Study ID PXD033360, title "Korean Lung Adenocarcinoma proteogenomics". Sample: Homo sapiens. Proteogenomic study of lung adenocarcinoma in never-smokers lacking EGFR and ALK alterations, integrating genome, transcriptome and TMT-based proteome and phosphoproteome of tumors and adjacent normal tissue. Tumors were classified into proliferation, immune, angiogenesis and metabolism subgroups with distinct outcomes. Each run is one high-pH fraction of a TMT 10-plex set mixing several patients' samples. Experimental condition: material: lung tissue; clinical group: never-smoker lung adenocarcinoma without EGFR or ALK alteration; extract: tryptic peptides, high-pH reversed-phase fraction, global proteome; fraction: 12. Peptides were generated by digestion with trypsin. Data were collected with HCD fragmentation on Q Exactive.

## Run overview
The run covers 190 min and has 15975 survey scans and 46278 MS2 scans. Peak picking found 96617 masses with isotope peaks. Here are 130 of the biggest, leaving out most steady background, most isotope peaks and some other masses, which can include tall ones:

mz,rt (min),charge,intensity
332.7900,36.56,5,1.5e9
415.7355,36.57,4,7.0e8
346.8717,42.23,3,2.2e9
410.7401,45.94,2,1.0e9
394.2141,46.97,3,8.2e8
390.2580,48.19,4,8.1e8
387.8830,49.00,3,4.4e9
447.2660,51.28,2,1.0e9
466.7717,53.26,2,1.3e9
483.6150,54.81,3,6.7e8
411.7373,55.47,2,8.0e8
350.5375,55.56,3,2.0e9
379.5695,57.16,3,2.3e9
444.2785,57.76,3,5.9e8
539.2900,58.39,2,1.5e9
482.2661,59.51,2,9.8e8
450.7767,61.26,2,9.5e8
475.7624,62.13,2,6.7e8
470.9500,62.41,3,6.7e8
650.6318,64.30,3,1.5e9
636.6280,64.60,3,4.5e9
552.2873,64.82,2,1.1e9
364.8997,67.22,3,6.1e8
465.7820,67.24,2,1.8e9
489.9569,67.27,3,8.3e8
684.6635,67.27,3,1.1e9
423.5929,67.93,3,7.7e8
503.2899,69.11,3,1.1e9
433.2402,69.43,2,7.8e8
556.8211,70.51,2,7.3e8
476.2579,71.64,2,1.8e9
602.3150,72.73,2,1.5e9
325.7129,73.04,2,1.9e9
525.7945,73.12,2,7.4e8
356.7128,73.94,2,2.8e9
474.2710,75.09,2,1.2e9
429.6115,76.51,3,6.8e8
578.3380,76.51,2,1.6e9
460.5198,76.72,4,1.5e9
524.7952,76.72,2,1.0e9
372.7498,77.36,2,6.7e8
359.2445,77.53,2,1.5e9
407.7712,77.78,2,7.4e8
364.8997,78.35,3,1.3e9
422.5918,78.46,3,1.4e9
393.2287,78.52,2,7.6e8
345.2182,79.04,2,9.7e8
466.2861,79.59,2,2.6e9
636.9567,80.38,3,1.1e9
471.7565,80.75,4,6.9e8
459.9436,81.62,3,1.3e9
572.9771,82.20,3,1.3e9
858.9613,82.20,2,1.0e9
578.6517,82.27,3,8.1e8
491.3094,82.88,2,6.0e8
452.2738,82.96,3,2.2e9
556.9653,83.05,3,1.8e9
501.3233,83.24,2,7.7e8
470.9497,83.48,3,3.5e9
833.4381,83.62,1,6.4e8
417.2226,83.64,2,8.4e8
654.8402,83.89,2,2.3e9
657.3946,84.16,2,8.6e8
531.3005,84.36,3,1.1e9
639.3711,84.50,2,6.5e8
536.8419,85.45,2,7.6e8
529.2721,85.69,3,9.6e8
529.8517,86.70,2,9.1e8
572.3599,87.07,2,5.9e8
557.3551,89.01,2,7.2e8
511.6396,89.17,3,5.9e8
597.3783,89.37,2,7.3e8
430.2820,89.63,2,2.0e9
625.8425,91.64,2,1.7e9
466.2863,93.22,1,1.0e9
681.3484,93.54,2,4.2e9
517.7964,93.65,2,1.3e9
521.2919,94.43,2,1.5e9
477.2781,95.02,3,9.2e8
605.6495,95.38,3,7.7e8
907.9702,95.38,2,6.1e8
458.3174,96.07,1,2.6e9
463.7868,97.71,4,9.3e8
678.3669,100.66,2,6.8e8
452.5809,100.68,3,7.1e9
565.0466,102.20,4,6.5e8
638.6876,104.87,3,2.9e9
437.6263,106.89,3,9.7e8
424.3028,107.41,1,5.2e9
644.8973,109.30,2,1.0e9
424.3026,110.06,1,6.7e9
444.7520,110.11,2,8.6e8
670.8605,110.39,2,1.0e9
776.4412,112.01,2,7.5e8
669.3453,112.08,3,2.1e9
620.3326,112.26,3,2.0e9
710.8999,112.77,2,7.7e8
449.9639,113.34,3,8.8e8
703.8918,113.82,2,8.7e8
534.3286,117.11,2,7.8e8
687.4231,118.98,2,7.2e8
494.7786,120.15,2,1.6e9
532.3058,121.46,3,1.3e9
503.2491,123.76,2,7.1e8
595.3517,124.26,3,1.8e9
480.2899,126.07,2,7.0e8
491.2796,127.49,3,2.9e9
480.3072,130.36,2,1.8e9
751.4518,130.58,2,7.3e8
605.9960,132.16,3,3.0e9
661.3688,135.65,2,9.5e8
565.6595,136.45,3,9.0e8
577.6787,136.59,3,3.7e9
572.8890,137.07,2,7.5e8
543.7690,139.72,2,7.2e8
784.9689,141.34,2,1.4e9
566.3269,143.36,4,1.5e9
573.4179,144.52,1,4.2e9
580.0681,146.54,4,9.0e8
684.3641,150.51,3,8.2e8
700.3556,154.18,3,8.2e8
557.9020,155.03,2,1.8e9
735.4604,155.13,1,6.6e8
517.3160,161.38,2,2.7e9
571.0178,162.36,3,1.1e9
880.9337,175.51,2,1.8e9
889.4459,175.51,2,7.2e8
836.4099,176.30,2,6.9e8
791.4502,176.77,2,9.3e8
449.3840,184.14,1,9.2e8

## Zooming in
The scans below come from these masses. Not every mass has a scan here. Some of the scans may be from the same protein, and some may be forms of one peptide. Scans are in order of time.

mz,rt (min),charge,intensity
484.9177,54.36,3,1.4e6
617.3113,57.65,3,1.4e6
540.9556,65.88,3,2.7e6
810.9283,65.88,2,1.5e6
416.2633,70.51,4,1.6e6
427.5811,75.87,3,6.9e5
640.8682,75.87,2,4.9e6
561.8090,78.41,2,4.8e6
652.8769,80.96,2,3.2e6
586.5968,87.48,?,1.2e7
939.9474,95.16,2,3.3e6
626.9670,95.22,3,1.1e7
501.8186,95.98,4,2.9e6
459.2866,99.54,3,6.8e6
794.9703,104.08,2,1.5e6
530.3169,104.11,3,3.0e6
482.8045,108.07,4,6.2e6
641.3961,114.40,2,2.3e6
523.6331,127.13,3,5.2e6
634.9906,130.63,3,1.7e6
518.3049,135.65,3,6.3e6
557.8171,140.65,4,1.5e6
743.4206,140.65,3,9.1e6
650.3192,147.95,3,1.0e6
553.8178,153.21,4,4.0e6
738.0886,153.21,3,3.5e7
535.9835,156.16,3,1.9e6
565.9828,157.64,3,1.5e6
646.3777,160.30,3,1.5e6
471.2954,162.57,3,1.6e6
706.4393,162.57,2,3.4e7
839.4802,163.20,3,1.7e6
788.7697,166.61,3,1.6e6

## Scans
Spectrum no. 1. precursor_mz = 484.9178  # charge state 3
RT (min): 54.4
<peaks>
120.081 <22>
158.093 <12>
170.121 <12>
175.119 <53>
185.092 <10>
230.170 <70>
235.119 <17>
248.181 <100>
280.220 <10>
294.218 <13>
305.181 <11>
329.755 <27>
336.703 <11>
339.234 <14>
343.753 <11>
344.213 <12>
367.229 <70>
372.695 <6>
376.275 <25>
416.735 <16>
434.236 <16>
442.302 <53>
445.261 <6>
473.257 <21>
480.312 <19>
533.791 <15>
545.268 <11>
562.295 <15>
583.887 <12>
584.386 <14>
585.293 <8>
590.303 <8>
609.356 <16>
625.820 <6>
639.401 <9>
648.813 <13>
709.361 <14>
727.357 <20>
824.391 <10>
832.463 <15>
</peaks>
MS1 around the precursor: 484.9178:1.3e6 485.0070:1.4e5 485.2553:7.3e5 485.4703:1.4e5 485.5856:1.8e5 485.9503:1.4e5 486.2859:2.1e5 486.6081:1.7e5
Putative IDs:
  [+229.1629]-GGERDFQTSAR (99%)
Annotation: y1 at 175.119; y4 at 434.236; y5 at 562.295; y6 at 709.361; y7 at 824.391; b2 at 344.213; b3 at 473.257; b5(2+) at 372.695; y1-NH3 at 158.093; y5-NH3 at 545.268; b5-NH3 at 727.357; a3 at 445.261; Imm-F at 120.081; whole tag at 230.170

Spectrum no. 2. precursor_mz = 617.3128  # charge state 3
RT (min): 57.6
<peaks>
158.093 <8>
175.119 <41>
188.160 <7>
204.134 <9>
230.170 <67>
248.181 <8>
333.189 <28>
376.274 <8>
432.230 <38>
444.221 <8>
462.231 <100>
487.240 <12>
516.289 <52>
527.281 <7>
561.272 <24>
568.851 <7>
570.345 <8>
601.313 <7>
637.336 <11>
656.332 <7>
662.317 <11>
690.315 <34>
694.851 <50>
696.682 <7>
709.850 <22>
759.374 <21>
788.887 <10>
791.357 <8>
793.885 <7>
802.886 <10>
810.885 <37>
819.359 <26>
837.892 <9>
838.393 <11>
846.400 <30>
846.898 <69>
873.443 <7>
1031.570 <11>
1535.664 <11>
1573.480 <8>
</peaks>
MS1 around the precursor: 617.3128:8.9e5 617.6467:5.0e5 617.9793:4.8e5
Putative IDs:
  [+229.1629]-SDEEEPK[+229.1629]DESAR (99%)
Annotation: y1 at 175.119; y3 at 333.189; y4 at 462.231; y7 at 1031.570; y7(2+) at 516.289; y10(2+) at 709.850; b2 at 432.230; b3 at 561.272; b4 at 690.315; b5 at 819.359; b7(2+) at 637.336; b8(2+) at 694.851; b9(2+) at 759.374; b10(2+) at 802.886; y1-NH3 at 158.093; y4-H2O at 444.221; b10-H2O(2+) at 793.885; a4 at 662.317; a5 at 791.357; int(PK[+229.1629]D) at 570.345; whole tag at 230.170

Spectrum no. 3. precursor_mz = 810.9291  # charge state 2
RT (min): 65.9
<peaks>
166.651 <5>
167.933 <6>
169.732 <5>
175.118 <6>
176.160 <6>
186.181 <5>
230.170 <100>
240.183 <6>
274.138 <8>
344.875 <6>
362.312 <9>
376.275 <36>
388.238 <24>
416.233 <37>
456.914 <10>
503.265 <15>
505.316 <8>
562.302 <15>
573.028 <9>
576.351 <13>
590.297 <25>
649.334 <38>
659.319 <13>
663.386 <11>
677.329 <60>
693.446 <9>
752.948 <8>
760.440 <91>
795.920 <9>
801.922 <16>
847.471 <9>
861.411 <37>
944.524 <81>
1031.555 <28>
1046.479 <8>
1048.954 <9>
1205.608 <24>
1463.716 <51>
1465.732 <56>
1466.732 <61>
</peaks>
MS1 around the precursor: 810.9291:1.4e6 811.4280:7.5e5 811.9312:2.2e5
Putative IDs:
  [+229.1629]-GESSSPSPSAEK[+229.1629] (99%)
Annotation: y1 at 376.275; y2 at 505.316; y3 at 576.351; y4 at 663.386; y5 at 760.440; y6 at 847.471; y7 at 944.524; y8 at 1031.555; y10 at 1205.608; b2 at 416.233; b3 at 503.265; b4 at 590.297; b5 at 677.329; b7 at 861.411; b5-H2O at 659.319; a2 at 388.238; a4 at 562.302; a5 at 649.334; prec-H2O(2+) at 801.922; whole tag at 230.170

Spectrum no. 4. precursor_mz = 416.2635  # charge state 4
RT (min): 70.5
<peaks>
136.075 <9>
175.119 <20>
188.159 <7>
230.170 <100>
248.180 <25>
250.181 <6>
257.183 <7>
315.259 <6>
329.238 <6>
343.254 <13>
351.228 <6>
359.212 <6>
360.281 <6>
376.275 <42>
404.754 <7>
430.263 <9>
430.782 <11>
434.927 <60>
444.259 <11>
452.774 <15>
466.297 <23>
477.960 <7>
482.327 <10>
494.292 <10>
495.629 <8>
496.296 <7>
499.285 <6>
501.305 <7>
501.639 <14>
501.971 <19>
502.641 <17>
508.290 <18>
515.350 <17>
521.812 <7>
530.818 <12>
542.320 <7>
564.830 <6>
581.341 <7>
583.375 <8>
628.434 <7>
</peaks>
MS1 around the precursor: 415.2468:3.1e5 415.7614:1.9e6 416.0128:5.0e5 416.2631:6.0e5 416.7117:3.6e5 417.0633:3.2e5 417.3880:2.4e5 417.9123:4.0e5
Putative IDs:
  [+229.1629]-IRTEASQIRK[+229.1629] as its M+2 isotope (99%)
Annotation: y1 at 376.275; y5(2+) at 430.782; y6(2+) at 466.297; y7(2+) at 530.818; y8(2+) at 581.341; b1 at 343.254; b2(2+) at 250.181; b6(2+) at 444.259; b7(2+) at 508.290; b8(2+) at 564.830; y2-NH3 at 515.350; y3-NH3 at 628.434; y7-H2O(2+) at 521.812; b2-NH3 at 482.327; b3-NH3 at 583.375; b7-H2O(2+) at 499.285; a1 at 315.259; whole tag at 230.170

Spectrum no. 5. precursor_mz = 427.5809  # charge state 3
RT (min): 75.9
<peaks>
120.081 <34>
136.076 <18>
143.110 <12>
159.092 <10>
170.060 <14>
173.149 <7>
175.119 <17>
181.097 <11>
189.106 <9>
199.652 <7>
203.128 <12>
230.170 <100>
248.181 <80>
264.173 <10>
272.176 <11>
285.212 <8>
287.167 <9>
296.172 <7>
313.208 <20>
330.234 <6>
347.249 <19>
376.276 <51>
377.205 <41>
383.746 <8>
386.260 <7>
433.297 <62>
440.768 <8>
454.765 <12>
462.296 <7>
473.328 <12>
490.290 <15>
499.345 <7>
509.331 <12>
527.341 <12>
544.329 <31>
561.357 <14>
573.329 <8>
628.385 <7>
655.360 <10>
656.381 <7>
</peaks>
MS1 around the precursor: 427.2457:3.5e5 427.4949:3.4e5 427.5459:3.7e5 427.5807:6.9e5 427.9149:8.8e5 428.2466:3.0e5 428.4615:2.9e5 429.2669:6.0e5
Putative IDs:
  [+229.1629]-M[+15.9949]LTEQGK[+229.1629] (99%)
Annotation: y1 at 376.276; y2 at 433.297; y3 at 561.357; b1 at 377.205; b2 at 490.290; y3-NH3 at 544.329; b3-CH4SO at 527.341; b3-H2O at 573.329; b4-CH4SO at 656.381; a2 at 462.296; whole tag at 230.170

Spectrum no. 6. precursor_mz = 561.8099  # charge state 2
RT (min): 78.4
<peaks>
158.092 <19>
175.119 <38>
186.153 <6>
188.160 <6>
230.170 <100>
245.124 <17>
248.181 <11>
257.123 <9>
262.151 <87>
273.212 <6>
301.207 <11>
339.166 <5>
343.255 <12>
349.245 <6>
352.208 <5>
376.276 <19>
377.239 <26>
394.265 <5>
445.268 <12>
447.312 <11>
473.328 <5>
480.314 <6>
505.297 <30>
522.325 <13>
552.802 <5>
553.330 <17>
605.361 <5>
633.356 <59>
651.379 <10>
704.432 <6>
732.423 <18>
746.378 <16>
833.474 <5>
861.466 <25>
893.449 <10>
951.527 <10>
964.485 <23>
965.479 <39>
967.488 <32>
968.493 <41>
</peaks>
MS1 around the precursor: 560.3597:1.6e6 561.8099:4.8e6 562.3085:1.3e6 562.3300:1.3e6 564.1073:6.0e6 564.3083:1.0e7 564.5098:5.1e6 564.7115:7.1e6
Putative IDs:
  [+229.1629]-FQQVESR (99%)
Annotation: y1 at 175.119; y2 at 262.151; y6 at 746.378; b1 at 377.239; b2 at 505.297; b3 at 633.356; b4 at 732.423; b5 at 861.466; y1-NH3 at 158.092; y2-NH3 at 245.124; a1 at 349.245; a3 at 605.361; a4 at 704.432; a5 at 833.474; prec-H2O(2+) at 552.802; int(QQ) at 257.123; whole tag at 230.170

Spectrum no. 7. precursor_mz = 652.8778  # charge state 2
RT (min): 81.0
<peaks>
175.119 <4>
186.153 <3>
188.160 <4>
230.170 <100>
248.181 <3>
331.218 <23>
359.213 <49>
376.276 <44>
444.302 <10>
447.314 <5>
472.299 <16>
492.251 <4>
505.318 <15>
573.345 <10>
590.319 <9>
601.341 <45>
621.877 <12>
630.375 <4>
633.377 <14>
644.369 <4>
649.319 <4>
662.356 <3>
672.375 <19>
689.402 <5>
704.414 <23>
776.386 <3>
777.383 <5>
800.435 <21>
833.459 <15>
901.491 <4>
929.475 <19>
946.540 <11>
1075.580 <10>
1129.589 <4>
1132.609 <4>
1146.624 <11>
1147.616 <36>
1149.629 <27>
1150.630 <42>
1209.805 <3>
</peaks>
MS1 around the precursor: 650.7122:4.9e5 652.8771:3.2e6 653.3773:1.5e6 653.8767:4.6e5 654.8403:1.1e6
Putative IDs:
  [+229.1629]-ELEAQEK[+229.1629] (50%)
  [+229.1629]-EIEAQEK[+229.1629] (50%)
Annotation for the first candidate: y1 at 376.276; y2 at 505.318; y3 at 633.377; y4 at 704.414; y5 at 833.459; y6 at 946.540; b1 at 359.213; b2 at 472.299; b3 at 601.341; b4 at 672.375; b5 at 800.435; b6 at 929.475; a1 at 331.218; a2 at 444.302; a3 at 573.345; prec-NH3(2+) at 644.369; whole tag at 230.170

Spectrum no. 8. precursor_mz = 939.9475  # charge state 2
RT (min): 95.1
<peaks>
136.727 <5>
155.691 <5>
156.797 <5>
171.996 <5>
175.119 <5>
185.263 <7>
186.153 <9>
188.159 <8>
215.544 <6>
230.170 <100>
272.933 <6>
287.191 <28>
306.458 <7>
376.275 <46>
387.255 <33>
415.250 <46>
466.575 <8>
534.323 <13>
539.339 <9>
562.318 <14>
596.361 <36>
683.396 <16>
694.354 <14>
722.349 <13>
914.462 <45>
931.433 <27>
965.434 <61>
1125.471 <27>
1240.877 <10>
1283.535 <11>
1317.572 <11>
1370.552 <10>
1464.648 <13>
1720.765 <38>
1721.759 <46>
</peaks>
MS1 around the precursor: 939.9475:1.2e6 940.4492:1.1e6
Putative IDs:
  [+229.1629]-GQFC[+57.0215]QDC[+57.0215]ASGYK[+229.1629] (99%)
Annotation: y1 at 376.275; y2 at 539.339; y3 at 596.361; y4 at 683.396; y6 at 914.462; y9 at 1317.572; y10 at 1464.648; b1 at 287.191; b2 at 415.250; b3 at 562.318; b4 at 722.349; b6 at 965.434; b7 at 1125.471; b9 at 1283.535; a2 at 387.255; a3 at 534.323; a4 at 694.354; prec-NH3(2+) at 931.433; whole tag at 230.170

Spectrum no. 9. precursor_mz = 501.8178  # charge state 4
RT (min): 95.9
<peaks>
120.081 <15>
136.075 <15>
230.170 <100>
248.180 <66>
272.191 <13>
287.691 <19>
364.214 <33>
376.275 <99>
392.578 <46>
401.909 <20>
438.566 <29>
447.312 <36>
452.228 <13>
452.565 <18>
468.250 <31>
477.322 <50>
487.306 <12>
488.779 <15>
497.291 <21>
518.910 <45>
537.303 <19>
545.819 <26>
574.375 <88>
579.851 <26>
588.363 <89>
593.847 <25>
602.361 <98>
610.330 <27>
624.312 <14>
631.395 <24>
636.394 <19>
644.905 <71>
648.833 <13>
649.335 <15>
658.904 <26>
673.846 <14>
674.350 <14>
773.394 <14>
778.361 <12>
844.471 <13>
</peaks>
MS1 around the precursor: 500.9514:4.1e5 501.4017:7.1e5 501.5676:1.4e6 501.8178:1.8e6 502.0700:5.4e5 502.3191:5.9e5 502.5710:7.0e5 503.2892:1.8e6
Putative IDs:
  [+229.1629]-QRPRPEPLIIPTK[+229.1629] as its M+1 isotope (99%)
Annotation: y1 at 376.275; y2 at 477.322; y3 at 574.375; y3(2+) at 287.691; b6(2+) at 497.291; b7(2+) at 545.819; b7(3+) at 364.214; b8(2+) at 602.361; b8(3+) at 401.909; b9(2+) at 658.904; b6-NH3(2+) at 488.779; b7-NH3(2+) at 537.303; b8-NH3(2+) at 593.847; whole tag at 230.170

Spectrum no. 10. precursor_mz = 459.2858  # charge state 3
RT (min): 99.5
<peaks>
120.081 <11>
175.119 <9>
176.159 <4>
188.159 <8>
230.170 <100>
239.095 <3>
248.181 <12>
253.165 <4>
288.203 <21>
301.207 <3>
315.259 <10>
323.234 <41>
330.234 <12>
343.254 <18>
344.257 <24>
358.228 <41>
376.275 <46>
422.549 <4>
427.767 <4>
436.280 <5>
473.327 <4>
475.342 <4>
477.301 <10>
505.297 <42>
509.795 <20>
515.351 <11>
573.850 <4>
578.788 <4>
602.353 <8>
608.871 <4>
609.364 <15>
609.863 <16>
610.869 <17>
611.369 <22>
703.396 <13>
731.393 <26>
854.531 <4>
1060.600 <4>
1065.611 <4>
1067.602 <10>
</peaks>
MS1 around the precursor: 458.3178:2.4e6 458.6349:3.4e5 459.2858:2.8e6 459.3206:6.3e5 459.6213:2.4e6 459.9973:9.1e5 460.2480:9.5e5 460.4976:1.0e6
Putative IDs:
  [+229.1629]-QFPEIRK[+229.1629] (95%)
Annotation: y1 at 376.275; y3(2+) at 323.234; y5(2+) at 436.280; b1 at 358.228; b2 at 505.297; b3 at 602.353; b4 at 731.393; y2-NH3 at 515.351; y5-NH3 at 854.531; y5-NH3(2+) at 427.767; a1 at 330.234; a2 at 477.301; a4 at 703.396; Imm-F at 120.081; whole tag at 230.170

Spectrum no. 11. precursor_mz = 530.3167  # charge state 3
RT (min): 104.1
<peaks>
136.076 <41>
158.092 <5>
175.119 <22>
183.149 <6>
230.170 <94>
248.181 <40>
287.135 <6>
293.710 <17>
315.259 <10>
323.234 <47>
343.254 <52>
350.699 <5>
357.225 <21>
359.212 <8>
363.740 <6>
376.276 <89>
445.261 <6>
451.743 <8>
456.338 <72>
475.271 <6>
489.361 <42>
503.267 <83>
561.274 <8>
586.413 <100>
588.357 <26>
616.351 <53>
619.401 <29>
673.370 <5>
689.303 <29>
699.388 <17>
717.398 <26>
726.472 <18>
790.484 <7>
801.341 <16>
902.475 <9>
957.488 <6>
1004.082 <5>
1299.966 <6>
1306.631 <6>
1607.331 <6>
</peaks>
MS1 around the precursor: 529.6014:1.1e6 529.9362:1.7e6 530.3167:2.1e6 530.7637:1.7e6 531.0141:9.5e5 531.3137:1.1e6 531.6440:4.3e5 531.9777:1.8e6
Putative IDs:
  [+229.1629]-EGSITQGTPLK[+229.1629] (99%)
Annotation: y1 at 376.276; y2 at 489.361; y3 at 586.413; y3(2+) at 293.710; b1 at 359.212; b3 at 503.267; b4 at 616.351; b5 at 717.398; b7 at 902.475; y5-H2O at 726.472; y5-H2O(2+) at 363.740; b5-H2O at 699.388; a3 at 475.271; a4 at 588.357; int(TQG) at 287.135; whole tag at 230.170

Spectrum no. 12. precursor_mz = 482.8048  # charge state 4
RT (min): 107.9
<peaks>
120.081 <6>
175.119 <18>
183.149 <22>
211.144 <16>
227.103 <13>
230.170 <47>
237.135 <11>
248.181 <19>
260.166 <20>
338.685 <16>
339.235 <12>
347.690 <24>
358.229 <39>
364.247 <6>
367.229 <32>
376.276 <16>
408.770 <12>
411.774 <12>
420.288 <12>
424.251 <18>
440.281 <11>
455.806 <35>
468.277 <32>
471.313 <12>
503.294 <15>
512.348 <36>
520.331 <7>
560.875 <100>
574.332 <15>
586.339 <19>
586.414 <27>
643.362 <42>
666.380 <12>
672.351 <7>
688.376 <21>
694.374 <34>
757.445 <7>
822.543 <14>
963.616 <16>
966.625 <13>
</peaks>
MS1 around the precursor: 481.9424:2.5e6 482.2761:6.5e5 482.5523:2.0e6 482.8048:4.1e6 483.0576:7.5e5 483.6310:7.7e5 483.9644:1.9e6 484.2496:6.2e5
Putative IDs:
  [+229.1629]-HTPELPLAPRPLK[+229.1629] as its M+1 isotope (99%)
Annotation: y1 at 376.276; y3 at 586.414; y5(2+) at 420.288; y6(2+) at 455.806; y7(2+) at 512.348; y8(2+) at 560.875; b1 at 367.229; b2 at 468.277; b4 at 694.374; b4(2+) at 347.690; y5-NH3 at 822.543; y5-NH3(2+) at 411.774; b4-H2O(2+) at 338.685; a1 at 339.235; a2 at 440.281; a4 at 666.380; int(LP-CO) at 183.149; int(LP) at 211.144; int(PE) at 227.103; whole tag at 230.170

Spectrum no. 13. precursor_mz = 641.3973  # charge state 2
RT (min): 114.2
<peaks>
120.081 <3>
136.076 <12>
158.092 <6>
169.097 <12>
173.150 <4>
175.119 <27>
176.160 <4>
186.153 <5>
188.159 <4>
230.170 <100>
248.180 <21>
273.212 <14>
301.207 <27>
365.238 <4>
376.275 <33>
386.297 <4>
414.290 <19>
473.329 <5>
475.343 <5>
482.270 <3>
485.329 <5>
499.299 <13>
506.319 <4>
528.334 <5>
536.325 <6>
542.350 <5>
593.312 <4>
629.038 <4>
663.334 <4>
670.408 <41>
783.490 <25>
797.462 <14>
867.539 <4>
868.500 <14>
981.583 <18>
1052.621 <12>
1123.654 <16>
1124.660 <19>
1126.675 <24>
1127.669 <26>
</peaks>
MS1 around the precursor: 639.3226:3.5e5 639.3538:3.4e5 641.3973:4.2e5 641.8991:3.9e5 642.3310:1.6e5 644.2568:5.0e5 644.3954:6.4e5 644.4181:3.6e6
Putative IDs:
  [+229.1629]-ALAGQLPAVGR (99%)
Annotation: y1 at 175.119; y5 at 499.299; y8 at 797.462; y9 at 868.500; y10 at 981.583; b1 at 301.207; b2 at 414.290; b3 at 485.329; b4 at 542.350; b5 at 670.408; b6 at 783.490; y1-NH3 at 158.092; y5-NH3 at 482.270; a1 at 273.212; a2 at 386.297; int(PA) at 169.097; whole tag at 230.170

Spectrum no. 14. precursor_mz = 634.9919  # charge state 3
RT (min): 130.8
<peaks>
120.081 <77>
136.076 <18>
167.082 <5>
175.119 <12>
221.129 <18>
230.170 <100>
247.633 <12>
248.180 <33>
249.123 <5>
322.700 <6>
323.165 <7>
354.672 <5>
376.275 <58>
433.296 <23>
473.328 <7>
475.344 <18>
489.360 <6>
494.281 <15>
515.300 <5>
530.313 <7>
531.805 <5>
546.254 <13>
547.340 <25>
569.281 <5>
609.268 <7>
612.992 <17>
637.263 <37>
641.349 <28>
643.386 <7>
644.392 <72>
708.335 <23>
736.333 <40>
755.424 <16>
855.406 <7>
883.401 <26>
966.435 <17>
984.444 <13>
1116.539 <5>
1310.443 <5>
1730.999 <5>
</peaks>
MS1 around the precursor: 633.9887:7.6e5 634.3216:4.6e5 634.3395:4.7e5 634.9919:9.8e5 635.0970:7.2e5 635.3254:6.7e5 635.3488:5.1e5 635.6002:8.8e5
Putative IDs:
  [+229.1629]-SC[+57.0215]C[+57.0215]VFTFQPNGK[+229.1629] (99%)
Annotation: y1 at 376.275; y2 at 433.296; y3 at 547.340; y4 at 644.392; y4(2+) at 322.700; b3 at 637.263; b4 at 736.333; b5 at 883.401; b6 at 984.444; y3-NH3 at 530.313; y5-NH3 at 755.424; b6-H2O at 966.435; a3 at 609.268; a4 at 708.335; a5 at 855.406; int(FT-CO) at 221.129; int(FT) at 249.123; Imm-F at 120.081; whole tag at 230.170

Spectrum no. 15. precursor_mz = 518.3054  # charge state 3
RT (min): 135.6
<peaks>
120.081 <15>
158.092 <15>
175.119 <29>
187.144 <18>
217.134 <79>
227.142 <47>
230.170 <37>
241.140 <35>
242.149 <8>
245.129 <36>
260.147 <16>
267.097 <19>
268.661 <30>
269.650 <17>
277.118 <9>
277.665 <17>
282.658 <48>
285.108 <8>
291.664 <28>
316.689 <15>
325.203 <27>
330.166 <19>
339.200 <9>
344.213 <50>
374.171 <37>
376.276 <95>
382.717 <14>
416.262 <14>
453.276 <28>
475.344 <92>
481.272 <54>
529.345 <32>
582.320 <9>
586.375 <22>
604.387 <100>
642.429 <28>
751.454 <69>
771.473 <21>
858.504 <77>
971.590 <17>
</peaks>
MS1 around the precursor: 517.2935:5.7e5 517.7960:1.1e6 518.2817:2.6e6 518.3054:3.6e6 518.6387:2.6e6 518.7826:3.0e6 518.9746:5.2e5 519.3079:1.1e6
Putative IDs:
  [+229.1629]-NHTLSELLQLR (99%)
Annotation: y1 at 175.119; y3 at 416.262; y4 at 529.345; y5 at 642.429; y6 at 771.473; y7 at 858.504; y8 at 971.590; b1 at 344.213; b2 at 481.272; b2(2+) at 241.140; b3 at 582.320; b3(2+) at 291.664; y1-NH3 at 158.092; b3-H2O(2+) at 282.658; b4-H2O(2+) at 339.200; b5-H2O(2+) at 382.717; a2 at 453.276; int(LSE) at 330.166; whole tag at 230.170

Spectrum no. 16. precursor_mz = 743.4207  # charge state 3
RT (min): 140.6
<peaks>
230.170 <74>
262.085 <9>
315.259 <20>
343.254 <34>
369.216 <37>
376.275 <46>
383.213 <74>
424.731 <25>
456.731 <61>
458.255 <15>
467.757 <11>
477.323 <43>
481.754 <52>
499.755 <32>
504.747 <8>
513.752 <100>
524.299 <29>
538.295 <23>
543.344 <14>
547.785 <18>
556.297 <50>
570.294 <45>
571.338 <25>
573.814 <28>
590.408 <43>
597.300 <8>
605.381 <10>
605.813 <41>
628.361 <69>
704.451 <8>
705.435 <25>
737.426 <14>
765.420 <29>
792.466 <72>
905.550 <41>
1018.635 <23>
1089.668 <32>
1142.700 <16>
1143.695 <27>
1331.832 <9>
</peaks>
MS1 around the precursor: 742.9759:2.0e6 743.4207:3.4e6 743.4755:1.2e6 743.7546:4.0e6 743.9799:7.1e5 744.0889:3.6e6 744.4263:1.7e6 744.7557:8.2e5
Putative IDs:
  [+229.1629]-NGGLGHM[+15.9949]NIALLSDLTK[+229.1629] (99%)
Annotation: y1 at 376.275; y2 at 477.323; y3 at 590.408; y4 at 705.435; y5 at 792.466; y6 at 905.550; y7 at 1018.635; y8 at 1089.668; b3 at 458.255; b4 at 571.338; b5 at 628.361; b6 at 765.420; b6(2+) at 383.213; b7(2+) at 456.731; b8(2+) at 513.752; b9(2+) at 570.294; b10(2+) at 605.813; b8-H2O(2+) at 504.747; b10-NH3(2+) at 597.300; a4 at 543.344; a6 at 737.426; int(M[+15.9949]N) at 262.085; whole tag at 230.170

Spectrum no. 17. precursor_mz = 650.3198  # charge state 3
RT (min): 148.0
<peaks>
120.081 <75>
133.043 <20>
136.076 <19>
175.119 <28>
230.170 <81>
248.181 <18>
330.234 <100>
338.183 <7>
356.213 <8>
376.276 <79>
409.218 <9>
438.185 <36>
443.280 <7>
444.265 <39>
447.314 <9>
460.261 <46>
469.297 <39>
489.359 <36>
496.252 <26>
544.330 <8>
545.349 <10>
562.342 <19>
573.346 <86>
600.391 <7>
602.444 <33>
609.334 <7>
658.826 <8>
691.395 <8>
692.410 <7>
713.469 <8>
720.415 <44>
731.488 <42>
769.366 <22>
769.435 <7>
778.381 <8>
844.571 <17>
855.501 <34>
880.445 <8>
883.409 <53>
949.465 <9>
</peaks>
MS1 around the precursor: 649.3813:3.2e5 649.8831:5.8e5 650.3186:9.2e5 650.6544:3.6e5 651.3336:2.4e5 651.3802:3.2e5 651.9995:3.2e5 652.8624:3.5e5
Putative IDs:
  [+229.1629]-TELFC[+57.0215]SVNC[+57.0215]LSAYR (99%)
Annotation: y1 at 175.119; y2 at 338.183; y3 at 409.218; y4 at 496.252; y5 at 609.334; y6 at 769.366; y7 at 883.409; b2 at 460.261; b3 at 573.346; b4 at 720.415; b5 at 880.445; b6-H2O at 949.465; a3 at 545.349; Imm-F at 120.081; Imm-C(cam) at 133.043; Imm-Y at 136.076; whole tag at 230.170

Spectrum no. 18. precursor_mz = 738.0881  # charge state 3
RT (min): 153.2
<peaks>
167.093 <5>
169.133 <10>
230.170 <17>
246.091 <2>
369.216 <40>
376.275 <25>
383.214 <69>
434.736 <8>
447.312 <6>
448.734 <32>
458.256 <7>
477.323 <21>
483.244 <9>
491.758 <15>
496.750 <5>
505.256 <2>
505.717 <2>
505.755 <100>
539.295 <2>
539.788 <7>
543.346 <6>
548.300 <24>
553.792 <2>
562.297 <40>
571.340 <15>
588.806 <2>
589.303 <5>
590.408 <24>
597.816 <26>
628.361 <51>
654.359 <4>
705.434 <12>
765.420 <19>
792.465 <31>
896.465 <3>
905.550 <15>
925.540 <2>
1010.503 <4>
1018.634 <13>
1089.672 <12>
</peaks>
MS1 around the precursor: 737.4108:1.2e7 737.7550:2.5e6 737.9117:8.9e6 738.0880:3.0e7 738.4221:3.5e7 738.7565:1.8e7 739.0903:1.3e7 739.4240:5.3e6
Against scan 16, the neutral mass is about 16.00 Da lighter. The peaks in common include scan 16's y1, y2, y3, y4, y5, y6, y7 and y8. Shifted by that mass, divided by the ion's charge: that scan's b7(2+) to 448.734, b8(2+) to 505.755, b9(2+) to 562.297, b10(2+) to 597.816.
Putative IDs:
  [+229.1629]-NGGLGHMNIALLSDLTK[+229.1629] (99%)
Annotation: y1 at 376.275; y2 at 477.323; y3 at 590.408; y4 at 705.434; y5 at 792.465; y6 at 905.550; y7 at 1018.634; y8 at 1089.672; b3 at 458.256; b4 at 571.340; b5 at 628.361; b6 at 765.420; b6(2+) at 383.214; b7 at 896.465; b7(2+) at 448.734; b8 at 1010.503; b8(2+) at 505.755; b9(2+) at 562.297; b10(2+) at 597.816; b11(2+) at 654.359; b8-H2O(2+) at 496.750; b10-H2O(2+) at 588.806; b10-NH3(2+) at 589.303; a4 at 543.346; int(MN) at 246.091; whole tag at 230.170

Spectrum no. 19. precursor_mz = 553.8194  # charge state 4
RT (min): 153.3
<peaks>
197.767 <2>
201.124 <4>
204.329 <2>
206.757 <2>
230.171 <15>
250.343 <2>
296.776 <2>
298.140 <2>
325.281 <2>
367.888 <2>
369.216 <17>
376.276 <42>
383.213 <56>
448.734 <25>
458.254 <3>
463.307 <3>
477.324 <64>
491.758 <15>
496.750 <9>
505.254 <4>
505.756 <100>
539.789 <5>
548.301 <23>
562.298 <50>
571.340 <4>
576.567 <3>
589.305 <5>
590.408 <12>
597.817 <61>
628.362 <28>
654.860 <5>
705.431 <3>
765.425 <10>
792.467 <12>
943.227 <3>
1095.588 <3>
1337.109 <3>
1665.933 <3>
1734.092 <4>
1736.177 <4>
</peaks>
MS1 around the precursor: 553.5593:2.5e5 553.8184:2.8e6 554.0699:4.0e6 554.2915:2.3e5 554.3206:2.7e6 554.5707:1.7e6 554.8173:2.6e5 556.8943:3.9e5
Same neutral mass as scan 18, at another charge and at about the same time. Shared peaks include scan 18's b8(2+), b9(2+), b10(2+), y1, y2, y3, y4 and y5.
Putative IDs:
  [+229.1629]-NGGLGHMNIALLSDLTK[+229.1629] (99%)
Annotation: y1 at 376.276; y2 at 477.324; y3 at 590.408; y4 at 705.431; y5 at 792.467; b3 at 458.254; b4 at 571.340; b5 at 628.362; b6 at 765.425; b6(2+) at 383.213; b7(2+) at 448.734; b8(2+) at 505.756; b9(2+) at 562.298; b10(2+) at 597.817; b8-H2O(2+) at 496.750; b10-NH3(2+) at 589.305; int(LS) at 201.124; whole tag at 230.171

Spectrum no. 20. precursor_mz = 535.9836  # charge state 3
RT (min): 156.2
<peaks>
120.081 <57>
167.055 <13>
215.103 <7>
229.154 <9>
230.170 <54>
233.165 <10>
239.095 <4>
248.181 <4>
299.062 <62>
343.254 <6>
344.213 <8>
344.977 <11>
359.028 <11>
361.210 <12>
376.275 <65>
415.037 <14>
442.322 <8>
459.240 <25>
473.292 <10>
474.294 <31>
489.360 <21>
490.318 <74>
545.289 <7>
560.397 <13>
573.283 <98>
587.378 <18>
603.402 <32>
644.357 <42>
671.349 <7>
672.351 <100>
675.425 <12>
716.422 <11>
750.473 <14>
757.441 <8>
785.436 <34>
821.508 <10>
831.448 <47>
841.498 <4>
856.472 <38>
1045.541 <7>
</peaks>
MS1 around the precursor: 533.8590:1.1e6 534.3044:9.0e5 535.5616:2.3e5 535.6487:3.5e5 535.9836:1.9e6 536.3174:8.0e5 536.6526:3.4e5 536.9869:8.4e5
Putative IDs:
  [+229.1629]-NDNVLAFLNK[+229.1629] (99%)
Annotation: y1 at 376.275; y2 at 490.318; y3 at 603.402; y4 at 750.473; y5 at 821.508; b1 at 344.213; b2 at 459.240; b3 at 573.283; b4 at 672.351; b5 at 785.436; b6 at 856.472; y2-NH3 at 473.292; a3 at 545.289; a4 at 644.357; a5 at 757.441; Imm-F at 120.081; whole tag at 230.170

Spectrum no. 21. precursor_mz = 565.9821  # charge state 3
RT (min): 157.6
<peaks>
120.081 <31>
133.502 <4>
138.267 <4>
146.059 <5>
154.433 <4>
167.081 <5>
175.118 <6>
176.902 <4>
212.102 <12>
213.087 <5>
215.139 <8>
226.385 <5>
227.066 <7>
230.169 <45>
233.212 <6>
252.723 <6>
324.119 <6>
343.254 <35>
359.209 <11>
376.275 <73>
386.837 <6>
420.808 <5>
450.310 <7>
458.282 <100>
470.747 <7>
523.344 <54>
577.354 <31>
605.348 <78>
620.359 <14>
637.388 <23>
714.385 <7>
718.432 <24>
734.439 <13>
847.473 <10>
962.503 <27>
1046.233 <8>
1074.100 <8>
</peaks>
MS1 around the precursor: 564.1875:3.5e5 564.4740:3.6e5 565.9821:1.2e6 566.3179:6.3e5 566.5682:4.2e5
Putative IDs:
  [+229.1629]-LDFIEDPNFK[+229.1629] (99%)
Annotation: y1 at 376.275; y2 at 523.344; y3 at 637.388; y4 at 734.439; b1 at 343.254; b2 at 458.282; b3 at 605.348; b4 at 718.432; b5 at 847.473; b6 at 962.503; y3-NH3 at 620.359; y4-NH3(2+) at 359.209; a3 at 577.354; int(PN) at 212.102; int(DP) at 213.087; Imm-F at 120.081; whole tag at 230.169

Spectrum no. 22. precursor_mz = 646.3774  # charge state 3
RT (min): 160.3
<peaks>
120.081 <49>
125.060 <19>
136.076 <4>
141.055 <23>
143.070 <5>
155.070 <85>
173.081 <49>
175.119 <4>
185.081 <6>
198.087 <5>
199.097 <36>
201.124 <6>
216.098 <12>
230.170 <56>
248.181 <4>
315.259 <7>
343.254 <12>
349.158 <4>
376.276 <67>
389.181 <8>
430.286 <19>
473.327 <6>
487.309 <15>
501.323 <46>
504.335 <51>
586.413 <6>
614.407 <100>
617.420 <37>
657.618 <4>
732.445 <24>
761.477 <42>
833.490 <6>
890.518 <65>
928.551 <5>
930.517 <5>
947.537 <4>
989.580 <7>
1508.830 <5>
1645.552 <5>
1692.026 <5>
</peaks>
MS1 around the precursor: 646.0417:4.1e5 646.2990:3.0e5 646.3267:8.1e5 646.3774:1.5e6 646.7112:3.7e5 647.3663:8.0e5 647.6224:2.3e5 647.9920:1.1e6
Putative IDs:
  [+229.1629]-LSAIFEVNTDLQK[+229.1629] as its M+1 isotope (99%)
Annotation: y1 at 376.276; y2 at 504.335; y3 at 617.420; y4 at 732.445; y5 at 833.490; y6 at 947.537; b1 at 343.254; b2 at 430.286; b3 at 501.323; b4 at 614.407; b5 at 761.477; b6 at 890.518; b7 at 989.580; y2-NH3 at 487.309; y6-NH3 at 930.517; a1 at 315.259; a3 at 473.327; a4 at 586.413; int(NT-H2O) at 198.087; int(NT) at 216.098; Imm-F at 120.081; whole tag at 230.170

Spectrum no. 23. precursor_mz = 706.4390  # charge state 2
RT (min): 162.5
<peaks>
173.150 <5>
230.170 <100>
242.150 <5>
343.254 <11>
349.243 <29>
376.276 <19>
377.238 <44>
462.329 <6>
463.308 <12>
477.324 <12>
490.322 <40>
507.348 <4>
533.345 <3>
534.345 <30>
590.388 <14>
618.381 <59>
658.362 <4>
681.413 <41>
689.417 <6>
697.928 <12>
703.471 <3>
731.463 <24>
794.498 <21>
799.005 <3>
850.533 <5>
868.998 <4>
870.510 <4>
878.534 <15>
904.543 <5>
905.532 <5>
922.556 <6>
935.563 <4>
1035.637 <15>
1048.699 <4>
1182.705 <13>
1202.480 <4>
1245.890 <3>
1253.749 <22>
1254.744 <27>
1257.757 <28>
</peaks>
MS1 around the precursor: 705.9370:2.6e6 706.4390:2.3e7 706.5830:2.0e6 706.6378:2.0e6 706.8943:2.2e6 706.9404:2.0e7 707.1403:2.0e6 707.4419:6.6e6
Putative IDs:
  [+229.1629]-FLQLFGTK[+229.1629] (99%)
Annotation: y1 at 376.276; y2 at 477.324; y3 at 534.345; y4 at 681.413; y5 at 794.498; y6 at 922.556; y7 at 1035.637; b1 at 377.238; b2 at 490.322; b3 at 618.381; b4 at 731.463; b5 at 878.534; b6 at 935.563; y6-H2O at 904.543; y6-NH3 at 905.532; a1 at 349.243; a2 at 462.329; a3 at 590.388; a4 at 703.471; a5 at 850.533; prec-NH3(2+) at 697.928; int(LQ) at 242.150; whole tag at 230.170

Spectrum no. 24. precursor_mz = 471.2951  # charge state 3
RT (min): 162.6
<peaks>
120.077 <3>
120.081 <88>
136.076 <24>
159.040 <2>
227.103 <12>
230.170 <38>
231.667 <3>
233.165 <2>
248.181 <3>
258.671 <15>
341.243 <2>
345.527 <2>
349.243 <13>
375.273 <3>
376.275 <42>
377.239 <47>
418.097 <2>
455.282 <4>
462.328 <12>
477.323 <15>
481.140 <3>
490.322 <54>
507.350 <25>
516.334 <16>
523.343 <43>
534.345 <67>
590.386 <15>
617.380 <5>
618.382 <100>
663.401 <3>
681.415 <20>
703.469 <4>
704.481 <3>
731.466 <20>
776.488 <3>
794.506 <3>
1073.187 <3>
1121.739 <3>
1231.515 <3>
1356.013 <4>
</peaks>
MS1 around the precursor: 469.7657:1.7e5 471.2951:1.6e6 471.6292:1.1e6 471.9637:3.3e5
Same neutral mass as scan 23, at another charge and at about the same time. The peaks in common include that scan's b1, b2, b3, b4, y1, y2, y3 and y4.
Putative IDs:
  [+229.1629]-FLQLFGTK[+229.1629] (99%)
Annotation: y1 at 376.275; y2 at 477.323; y3 at 534.345; y4 at 681.415; b1 at 377.239; b2 at 490.322; b3 at 618.382; b4 at 731.466; y3-H2O at 516.334; y3-H2O(2+) at 258.671; y4-H2O at 663.401; y5-H2O at 776.488; a1 at 349.243; a2 at 462.328; a3 at 590.386; a4 at 703.469; Imm-F at 120.081; whole tag at 230.170

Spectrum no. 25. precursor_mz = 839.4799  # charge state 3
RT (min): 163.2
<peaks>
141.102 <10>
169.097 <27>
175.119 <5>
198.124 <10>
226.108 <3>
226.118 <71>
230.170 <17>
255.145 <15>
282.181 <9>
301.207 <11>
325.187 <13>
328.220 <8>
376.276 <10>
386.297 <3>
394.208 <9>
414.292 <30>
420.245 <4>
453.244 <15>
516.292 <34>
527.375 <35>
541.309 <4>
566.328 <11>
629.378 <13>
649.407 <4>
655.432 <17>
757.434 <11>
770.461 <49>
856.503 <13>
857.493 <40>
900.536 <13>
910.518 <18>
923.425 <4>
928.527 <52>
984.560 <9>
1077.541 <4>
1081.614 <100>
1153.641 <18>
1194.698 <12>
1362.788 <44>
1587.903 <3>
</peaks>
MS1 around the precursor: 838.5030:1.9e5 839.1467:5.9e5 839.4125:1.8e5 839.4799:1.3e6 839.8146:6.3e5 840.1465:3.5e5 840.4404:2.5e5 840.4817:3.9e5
Putative IDs:
  [+229.1629]-ALLQDSAPQPALPQVQIPFPR as its M+1 isotope (99%)
Annotation: y1 at 175.119; y4 at 516.292; y5 at 629.378; y6 at 757.434; y7 at 856.503; y8 at 984.560; y9 at 1081.614; y9(2+) at 541.309; y10 at 1194.698; y12 at 1362.788; y14 at 1587.903; b1 at 301.207; b2 at 414.292; b3 at 527.375; b4 at 655.432; b5 at 770.461; b6 at 857.493; b7 at 928.527; b9 at 1153.641; y2-NH3 at 255.145; y7-NH3(2+) at 420.245; b7-H2O at 910.518; a2 at 386.297; a7 at 900.536; int(AP-CO) at 141.102; int(AP) at 169.097; int(PQ-CO) at 198.124; int(PQ) at 226.118; int(PAL) at 282.181; int(PQV) at 325.187; int(APQP) at 394.208; int(PQVQ) at 453.244; int(PQVQI) at 566.328; whole tag at 230.170

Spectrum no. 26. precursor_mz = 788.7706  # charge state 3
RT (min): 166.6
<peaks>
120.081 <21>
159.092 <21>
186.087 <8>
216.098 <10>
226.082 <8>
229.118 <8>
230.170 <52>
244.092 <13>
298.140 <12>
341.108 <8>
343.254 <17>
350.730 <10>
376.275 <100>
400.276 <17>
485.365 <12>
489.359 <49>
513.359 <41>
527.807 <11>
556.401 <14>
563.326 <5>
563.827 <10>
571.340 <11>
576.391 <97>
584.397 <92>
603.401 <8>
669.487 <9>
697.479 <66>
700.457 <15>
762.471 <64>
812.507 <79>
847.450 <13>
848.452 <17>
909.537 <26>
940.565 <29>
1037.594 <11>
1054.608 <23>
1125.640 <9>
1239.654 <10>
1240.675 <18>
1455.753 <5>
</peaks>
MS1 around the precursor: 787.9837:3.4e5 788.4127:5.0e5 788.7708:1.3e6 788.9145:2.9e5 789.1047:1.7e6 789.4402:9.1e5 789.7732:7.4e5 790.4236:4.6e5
Putative IDs:
  [+229.1629]-LGLALDQNADSQFWSLK[+229.1629] (99%)
Annotation: y1 at 376.275; y2 at 489.359; y3 at 576.391; y4 at 762.471; y5 at 909.537; y6 at 1037.594; y8 at 1239.654; b1 at 343.254; b2 at 400.276; b3 at 513.359; b4 at 584.397; b5 at 697.479; b6 at 812.507; b7 at 940.565; b8 at 1054.608; b9 at 1125.640; b10 at 1240.675; b12 at 1455.753; a3 at 485.365; a4 at 556.401; a5 at 669.487; int(NA) at 186.087; int(SQ) at 216.098; int(LD) at 229.118; int(DQ) at 244.092; Imm-F at 120.081; Imm-W at 159.092; whole tag at 230.170

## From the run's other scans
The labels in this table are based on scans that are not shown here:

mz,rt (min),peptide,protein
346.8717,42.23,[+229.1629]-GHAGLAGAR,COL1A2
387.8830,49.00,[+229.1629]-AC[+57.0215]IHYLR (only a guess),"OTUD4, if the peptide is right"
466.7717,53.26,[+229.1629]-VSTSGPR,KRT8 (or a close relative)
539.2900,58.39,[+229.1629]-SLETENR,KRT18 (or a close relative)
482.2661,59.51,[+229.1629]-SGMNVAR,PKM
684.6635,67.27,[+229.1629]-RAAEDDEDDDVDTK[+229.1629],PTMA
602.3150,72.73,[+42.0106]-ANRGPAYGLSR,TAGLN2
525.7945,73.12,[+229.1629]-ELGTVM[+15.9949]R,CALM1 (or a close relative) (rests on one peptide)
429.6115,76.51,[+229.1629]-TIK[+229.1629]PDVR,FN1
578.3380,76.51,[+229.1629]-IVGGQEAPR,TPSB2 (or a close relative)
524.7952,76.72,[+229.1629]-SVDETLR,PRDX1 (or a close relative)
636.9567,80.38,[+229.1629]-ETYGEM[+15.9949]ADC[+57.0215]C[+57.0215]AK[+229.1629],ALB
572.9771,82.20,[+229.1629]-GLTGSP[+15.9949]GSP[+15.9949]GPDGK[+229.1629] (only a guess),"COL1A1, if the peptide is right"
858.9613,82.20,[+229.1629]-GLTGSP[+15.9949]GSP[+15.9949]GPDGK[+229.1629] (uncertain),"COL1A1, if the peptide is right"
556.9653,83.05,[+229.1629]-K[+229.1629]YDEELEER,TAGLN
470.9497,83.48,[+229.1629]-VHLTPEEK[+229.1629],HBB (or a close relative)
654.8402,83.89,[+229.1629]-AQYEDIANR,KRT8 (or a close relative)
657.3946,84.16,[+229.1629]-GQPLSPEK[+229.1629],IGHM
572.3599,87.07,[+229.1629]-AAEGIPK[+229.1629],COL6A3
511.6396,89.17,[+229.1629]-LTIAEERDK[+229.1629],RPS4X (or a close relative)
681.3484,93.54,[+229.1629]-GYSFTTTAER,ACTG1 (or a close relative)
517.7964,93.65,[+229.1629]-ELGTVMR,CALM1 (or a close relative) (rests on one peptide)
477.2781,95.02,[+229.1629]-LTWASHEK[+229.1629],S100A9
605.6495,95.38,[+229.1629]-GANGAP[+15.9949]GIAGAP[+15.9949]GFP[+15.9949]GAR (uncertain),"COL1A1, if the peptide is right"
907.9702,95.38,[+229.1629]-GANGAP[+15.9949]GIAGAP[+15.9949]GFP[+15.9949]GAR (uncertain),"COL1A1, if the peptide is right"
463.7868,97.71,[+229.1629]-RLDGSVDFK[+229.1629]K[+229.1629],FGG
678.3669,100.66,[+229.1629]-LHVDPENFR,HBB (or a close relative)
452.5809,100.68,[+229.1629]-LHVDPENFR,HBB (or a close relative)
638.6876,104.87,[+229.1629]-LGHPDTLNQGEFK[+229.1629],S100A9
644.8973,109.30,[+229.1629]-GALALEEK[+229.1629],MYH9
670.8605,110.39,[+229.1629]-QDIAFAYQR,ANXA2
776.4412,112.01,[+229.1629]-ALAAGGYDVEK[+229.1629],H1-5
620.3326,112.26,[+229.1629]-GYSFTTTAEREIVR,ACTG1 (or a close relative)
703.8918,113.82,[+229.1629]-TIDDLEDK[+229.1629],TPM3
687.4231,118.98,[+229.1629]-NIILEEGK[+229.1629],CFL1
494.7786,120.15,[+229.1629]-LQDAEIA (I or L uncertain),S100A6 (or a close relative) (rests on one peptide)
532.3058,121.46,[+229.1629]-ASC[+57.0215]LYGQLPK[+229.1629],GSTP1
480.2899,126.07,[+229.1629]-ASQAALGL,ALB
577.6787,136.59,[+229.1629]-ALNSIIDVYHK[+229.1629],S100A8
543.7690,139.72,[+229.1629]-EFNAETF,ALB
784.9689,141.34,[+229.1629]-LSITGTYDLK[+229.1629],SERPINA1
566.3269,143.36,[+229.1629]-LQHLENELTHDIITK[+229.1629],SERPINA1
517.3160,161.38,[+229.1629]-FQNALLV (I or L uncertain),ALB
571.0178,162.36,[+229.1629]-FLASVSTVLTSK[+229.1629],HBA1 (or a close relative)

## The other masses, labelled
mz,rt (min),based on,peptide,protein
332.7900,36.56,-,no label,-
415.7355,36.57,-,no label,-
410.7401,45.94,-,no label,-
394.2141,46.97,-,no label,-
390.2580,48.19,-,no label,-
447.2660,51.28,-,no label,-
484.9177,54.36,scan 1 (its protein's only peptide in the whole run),[+229.1629]-GGERDFQTSAR,KANSL3 (rests on one peptide)
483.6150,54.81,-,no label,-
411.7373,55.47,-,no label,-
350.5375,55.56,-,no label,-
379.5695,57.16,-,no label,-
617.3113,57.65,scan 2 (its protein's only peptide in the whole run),[+229.1629]-SDEEEPK[+229.1629]DESAR,PGRMC1 (rests on one peptide)
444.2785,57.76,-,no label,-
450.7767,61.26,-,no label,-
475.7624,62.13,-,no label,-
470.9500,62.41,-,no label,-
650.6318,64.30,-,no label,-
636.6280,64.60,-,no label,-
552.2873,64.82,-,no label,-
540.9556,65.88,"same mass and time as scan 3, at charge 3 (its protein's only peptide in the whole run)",[+229.1629]-GESSSPSPSAEK[+229.1629],ITPRID2 (rests on one peptide)
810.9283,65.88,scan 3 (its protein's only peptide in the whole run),[+229.1629]-GESSSPSPSAEK[+229.1629],ITPRID2 (rests on one peptide)
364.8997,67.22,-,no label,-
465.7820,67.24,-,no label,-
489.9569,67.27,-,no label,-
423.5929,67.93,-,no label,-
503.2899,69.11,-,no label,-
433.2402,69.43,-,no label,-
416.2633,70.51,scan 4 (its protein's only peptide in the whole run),[+229.1629]-IRTEASQIRK[+229.1629] as its M+2 isotope,ARHGAP5 (rests on one peptide)
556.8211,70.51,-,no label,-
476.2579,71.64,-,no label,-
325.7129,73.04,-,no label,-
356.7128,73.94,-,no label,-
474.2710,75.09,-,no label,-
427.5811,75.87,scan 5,[+229.1629]-M[+15.9949]LTEQGK[+229.1629],NNT
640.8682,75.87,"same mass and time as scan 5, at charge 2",[+229.1629]-M[+15.9949]LTEQGK[+229.1629],NNT
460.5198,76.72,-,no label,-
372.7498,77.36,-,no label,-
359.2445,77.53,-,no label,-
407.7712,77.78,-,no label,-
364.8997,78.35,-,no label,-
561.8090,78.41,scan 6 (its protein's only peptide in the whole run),[+229.1629]-FQQVESR,BTBD1 (or a close relative) (rests on one peptide)
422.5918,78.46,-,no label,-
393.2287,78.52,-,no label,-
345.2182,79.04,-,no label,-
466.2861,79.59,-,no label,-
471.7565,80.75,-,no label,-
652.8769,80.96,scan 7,[+229.1629]-ELEAQEK[+229.1629] (I or L uncertain),DNAJC8 (or a close relative)
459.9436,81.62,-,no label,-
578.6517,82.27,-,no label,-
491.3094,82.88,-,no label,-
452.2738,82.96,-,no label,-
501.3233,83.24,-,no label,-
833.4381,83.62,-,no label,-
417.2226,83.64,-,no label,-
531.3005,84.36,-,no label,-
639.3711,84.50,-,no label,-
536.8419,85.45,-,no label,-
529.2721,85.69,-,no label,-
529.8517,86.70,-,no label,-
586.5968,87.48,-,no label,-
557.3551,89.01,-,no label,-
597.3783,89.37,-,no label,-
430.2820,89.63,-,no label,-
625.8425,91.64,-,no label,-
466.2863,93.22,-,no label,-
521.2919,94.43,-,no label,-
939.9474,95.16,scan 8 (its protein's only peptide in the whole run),[+229.1629]-GQFC[+57.0215]QDC[+57.0215]ASGYK[+229.1629],LAMC2 (rests on one peptide)
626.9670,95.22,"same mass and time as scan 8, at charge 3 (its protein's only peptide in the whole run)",[+229.1629]-GQFC[+57.0215]QDC[+57.0215]ASGYK[+229.1629],LAMC2 (rests on one peptide)
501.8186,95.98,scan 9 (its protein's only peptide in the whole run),[+229.1629]-QRPRPEPLIIPTK[+229.1629] as its M+1 isotope,MIDEAS (rests on one peptide)
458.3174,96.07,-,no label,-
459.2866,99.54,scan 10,[+229.1629]-QFPEIRK[+229.1629],NCOR2 (or a close relative)
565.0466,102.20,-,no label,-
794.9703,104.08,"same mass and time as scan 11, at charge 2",[+229.1629]-EGSITQGTPLK[+229.1629],NCOR2
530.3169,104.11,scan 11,[+229.1629]-EGSITQGTPLK[+229.1629],NCOR2
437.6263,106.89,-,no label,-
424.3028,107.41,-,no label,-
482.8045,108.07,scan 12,[+229.1629]-HTPELPLAPRPLK[+229.1629] as its M+1 isotope,NCOR2
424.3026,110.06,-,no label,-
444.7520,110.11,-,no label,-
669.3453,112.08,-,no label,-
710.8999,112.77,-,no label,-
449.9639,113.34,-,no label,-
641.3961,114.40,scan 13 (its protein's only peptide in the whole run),[+229.1629]-ALAGQLPAVGR,ATG13 (rests on one peptide)
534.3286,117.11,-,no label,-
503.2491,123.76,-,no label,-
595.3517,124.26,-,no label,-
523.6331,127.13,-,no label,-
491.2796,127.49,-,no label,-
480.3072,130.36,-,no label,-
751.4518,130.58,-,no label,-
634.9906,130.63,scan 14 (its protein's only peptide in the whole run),[+229.1629]-SC[+57.0215]C[+57.0215]VFTFQPNGK[+229.1629],TRIM3 (rests on one peptide)
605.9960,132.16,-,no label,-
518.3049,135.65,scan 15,[+229.1629]-NHTLSELLQLR,TRIM47
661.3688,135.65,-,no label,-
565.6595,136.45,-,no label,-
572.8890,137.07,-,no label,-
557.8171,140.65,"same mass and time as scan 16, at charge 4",[+229.1629]-NGGLGHM[+15.9949]NIALLSDLTK[+229.1629],PRDX3
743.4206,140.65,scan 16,[+229.1629]-NGGLGHM[+15.9949]NIALLSDLTK[+229.1629],PRDX3
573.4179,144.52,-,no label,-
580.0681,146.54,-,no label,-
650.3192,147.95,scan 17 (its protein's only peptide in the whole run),[+229.1629]-TELFC[+57.0215]SVNC[+57.0215]LSAYR,ZMYM4 (rests on one peptide)
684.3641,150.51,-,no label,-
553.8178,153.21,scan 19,[+229.1629]-NGGLGHMNIALLSDLTK[+229.1629],PRDX3
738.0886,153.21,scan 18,[+229.1629]-NGGLGHMNIALLSDLTK[+229.1629],PRDX3
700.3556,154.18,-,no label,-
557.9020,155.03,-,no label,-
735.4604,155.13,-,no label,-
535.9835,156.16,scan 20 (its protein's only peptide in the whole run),[+229.1629]-NDNVLAFLNK[+229.1629],FCRL5 (rests on one peptide)
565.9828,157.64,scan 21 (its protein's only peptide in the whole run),[+229.1629]-LDFIEDPNFK[+229.1629],CACNA2D2 (rests on one peptide)
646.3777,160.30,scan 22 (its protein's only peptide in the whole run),[+229.1629]-LSAIFEVNTDLQK[+229.1629] as its M+1 isotope,TMEM131 (rests on one peptide)
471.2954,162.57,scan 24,[+229.1629]-FLQLFGTK[+229.1629],TRIM47
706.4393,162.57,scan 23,[+229.1629]-FLQLFGTK[+229.1629],TRIM47
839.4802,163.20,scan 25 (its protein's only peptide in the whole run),[+229.1629]-ALLQDSAPQPALPQVQIPFPR as its M+1 isotope,MIDEAS (rests on one peptide)
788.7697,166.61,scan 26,[+229.1629]-LGLALDQNADSQFWSLK[+229.1629],CRYBG1
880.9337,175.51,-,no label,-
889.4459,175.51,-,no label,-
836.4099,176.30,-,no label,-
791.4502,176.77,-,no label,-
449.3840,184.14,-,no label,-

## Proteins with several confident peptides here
- Scans 9 and 25: 2 peptides of Mitotic deacetylase-associated SANT domain protein (MIDEAS, Q6PJG2). These scans cover residues 324-344 and 602-614 of its 1045 residues.
- Scans 10, 11 and 12: 3 peptides of Nuclear receptor corepressor 2 (NCOR2, Q9Y618). These scans cover residues 336-342 and 1435-1458 of its 2514 residues. 1 of the peptides could also come from a close relative.
- Scans 15, 23 and 24: 2 peptides of E3 ubiquitin-protein ligase TRIM47 (TRIM47, Q96LD4). These scans cover residues 70-80 and 440-447 of its 638 residues.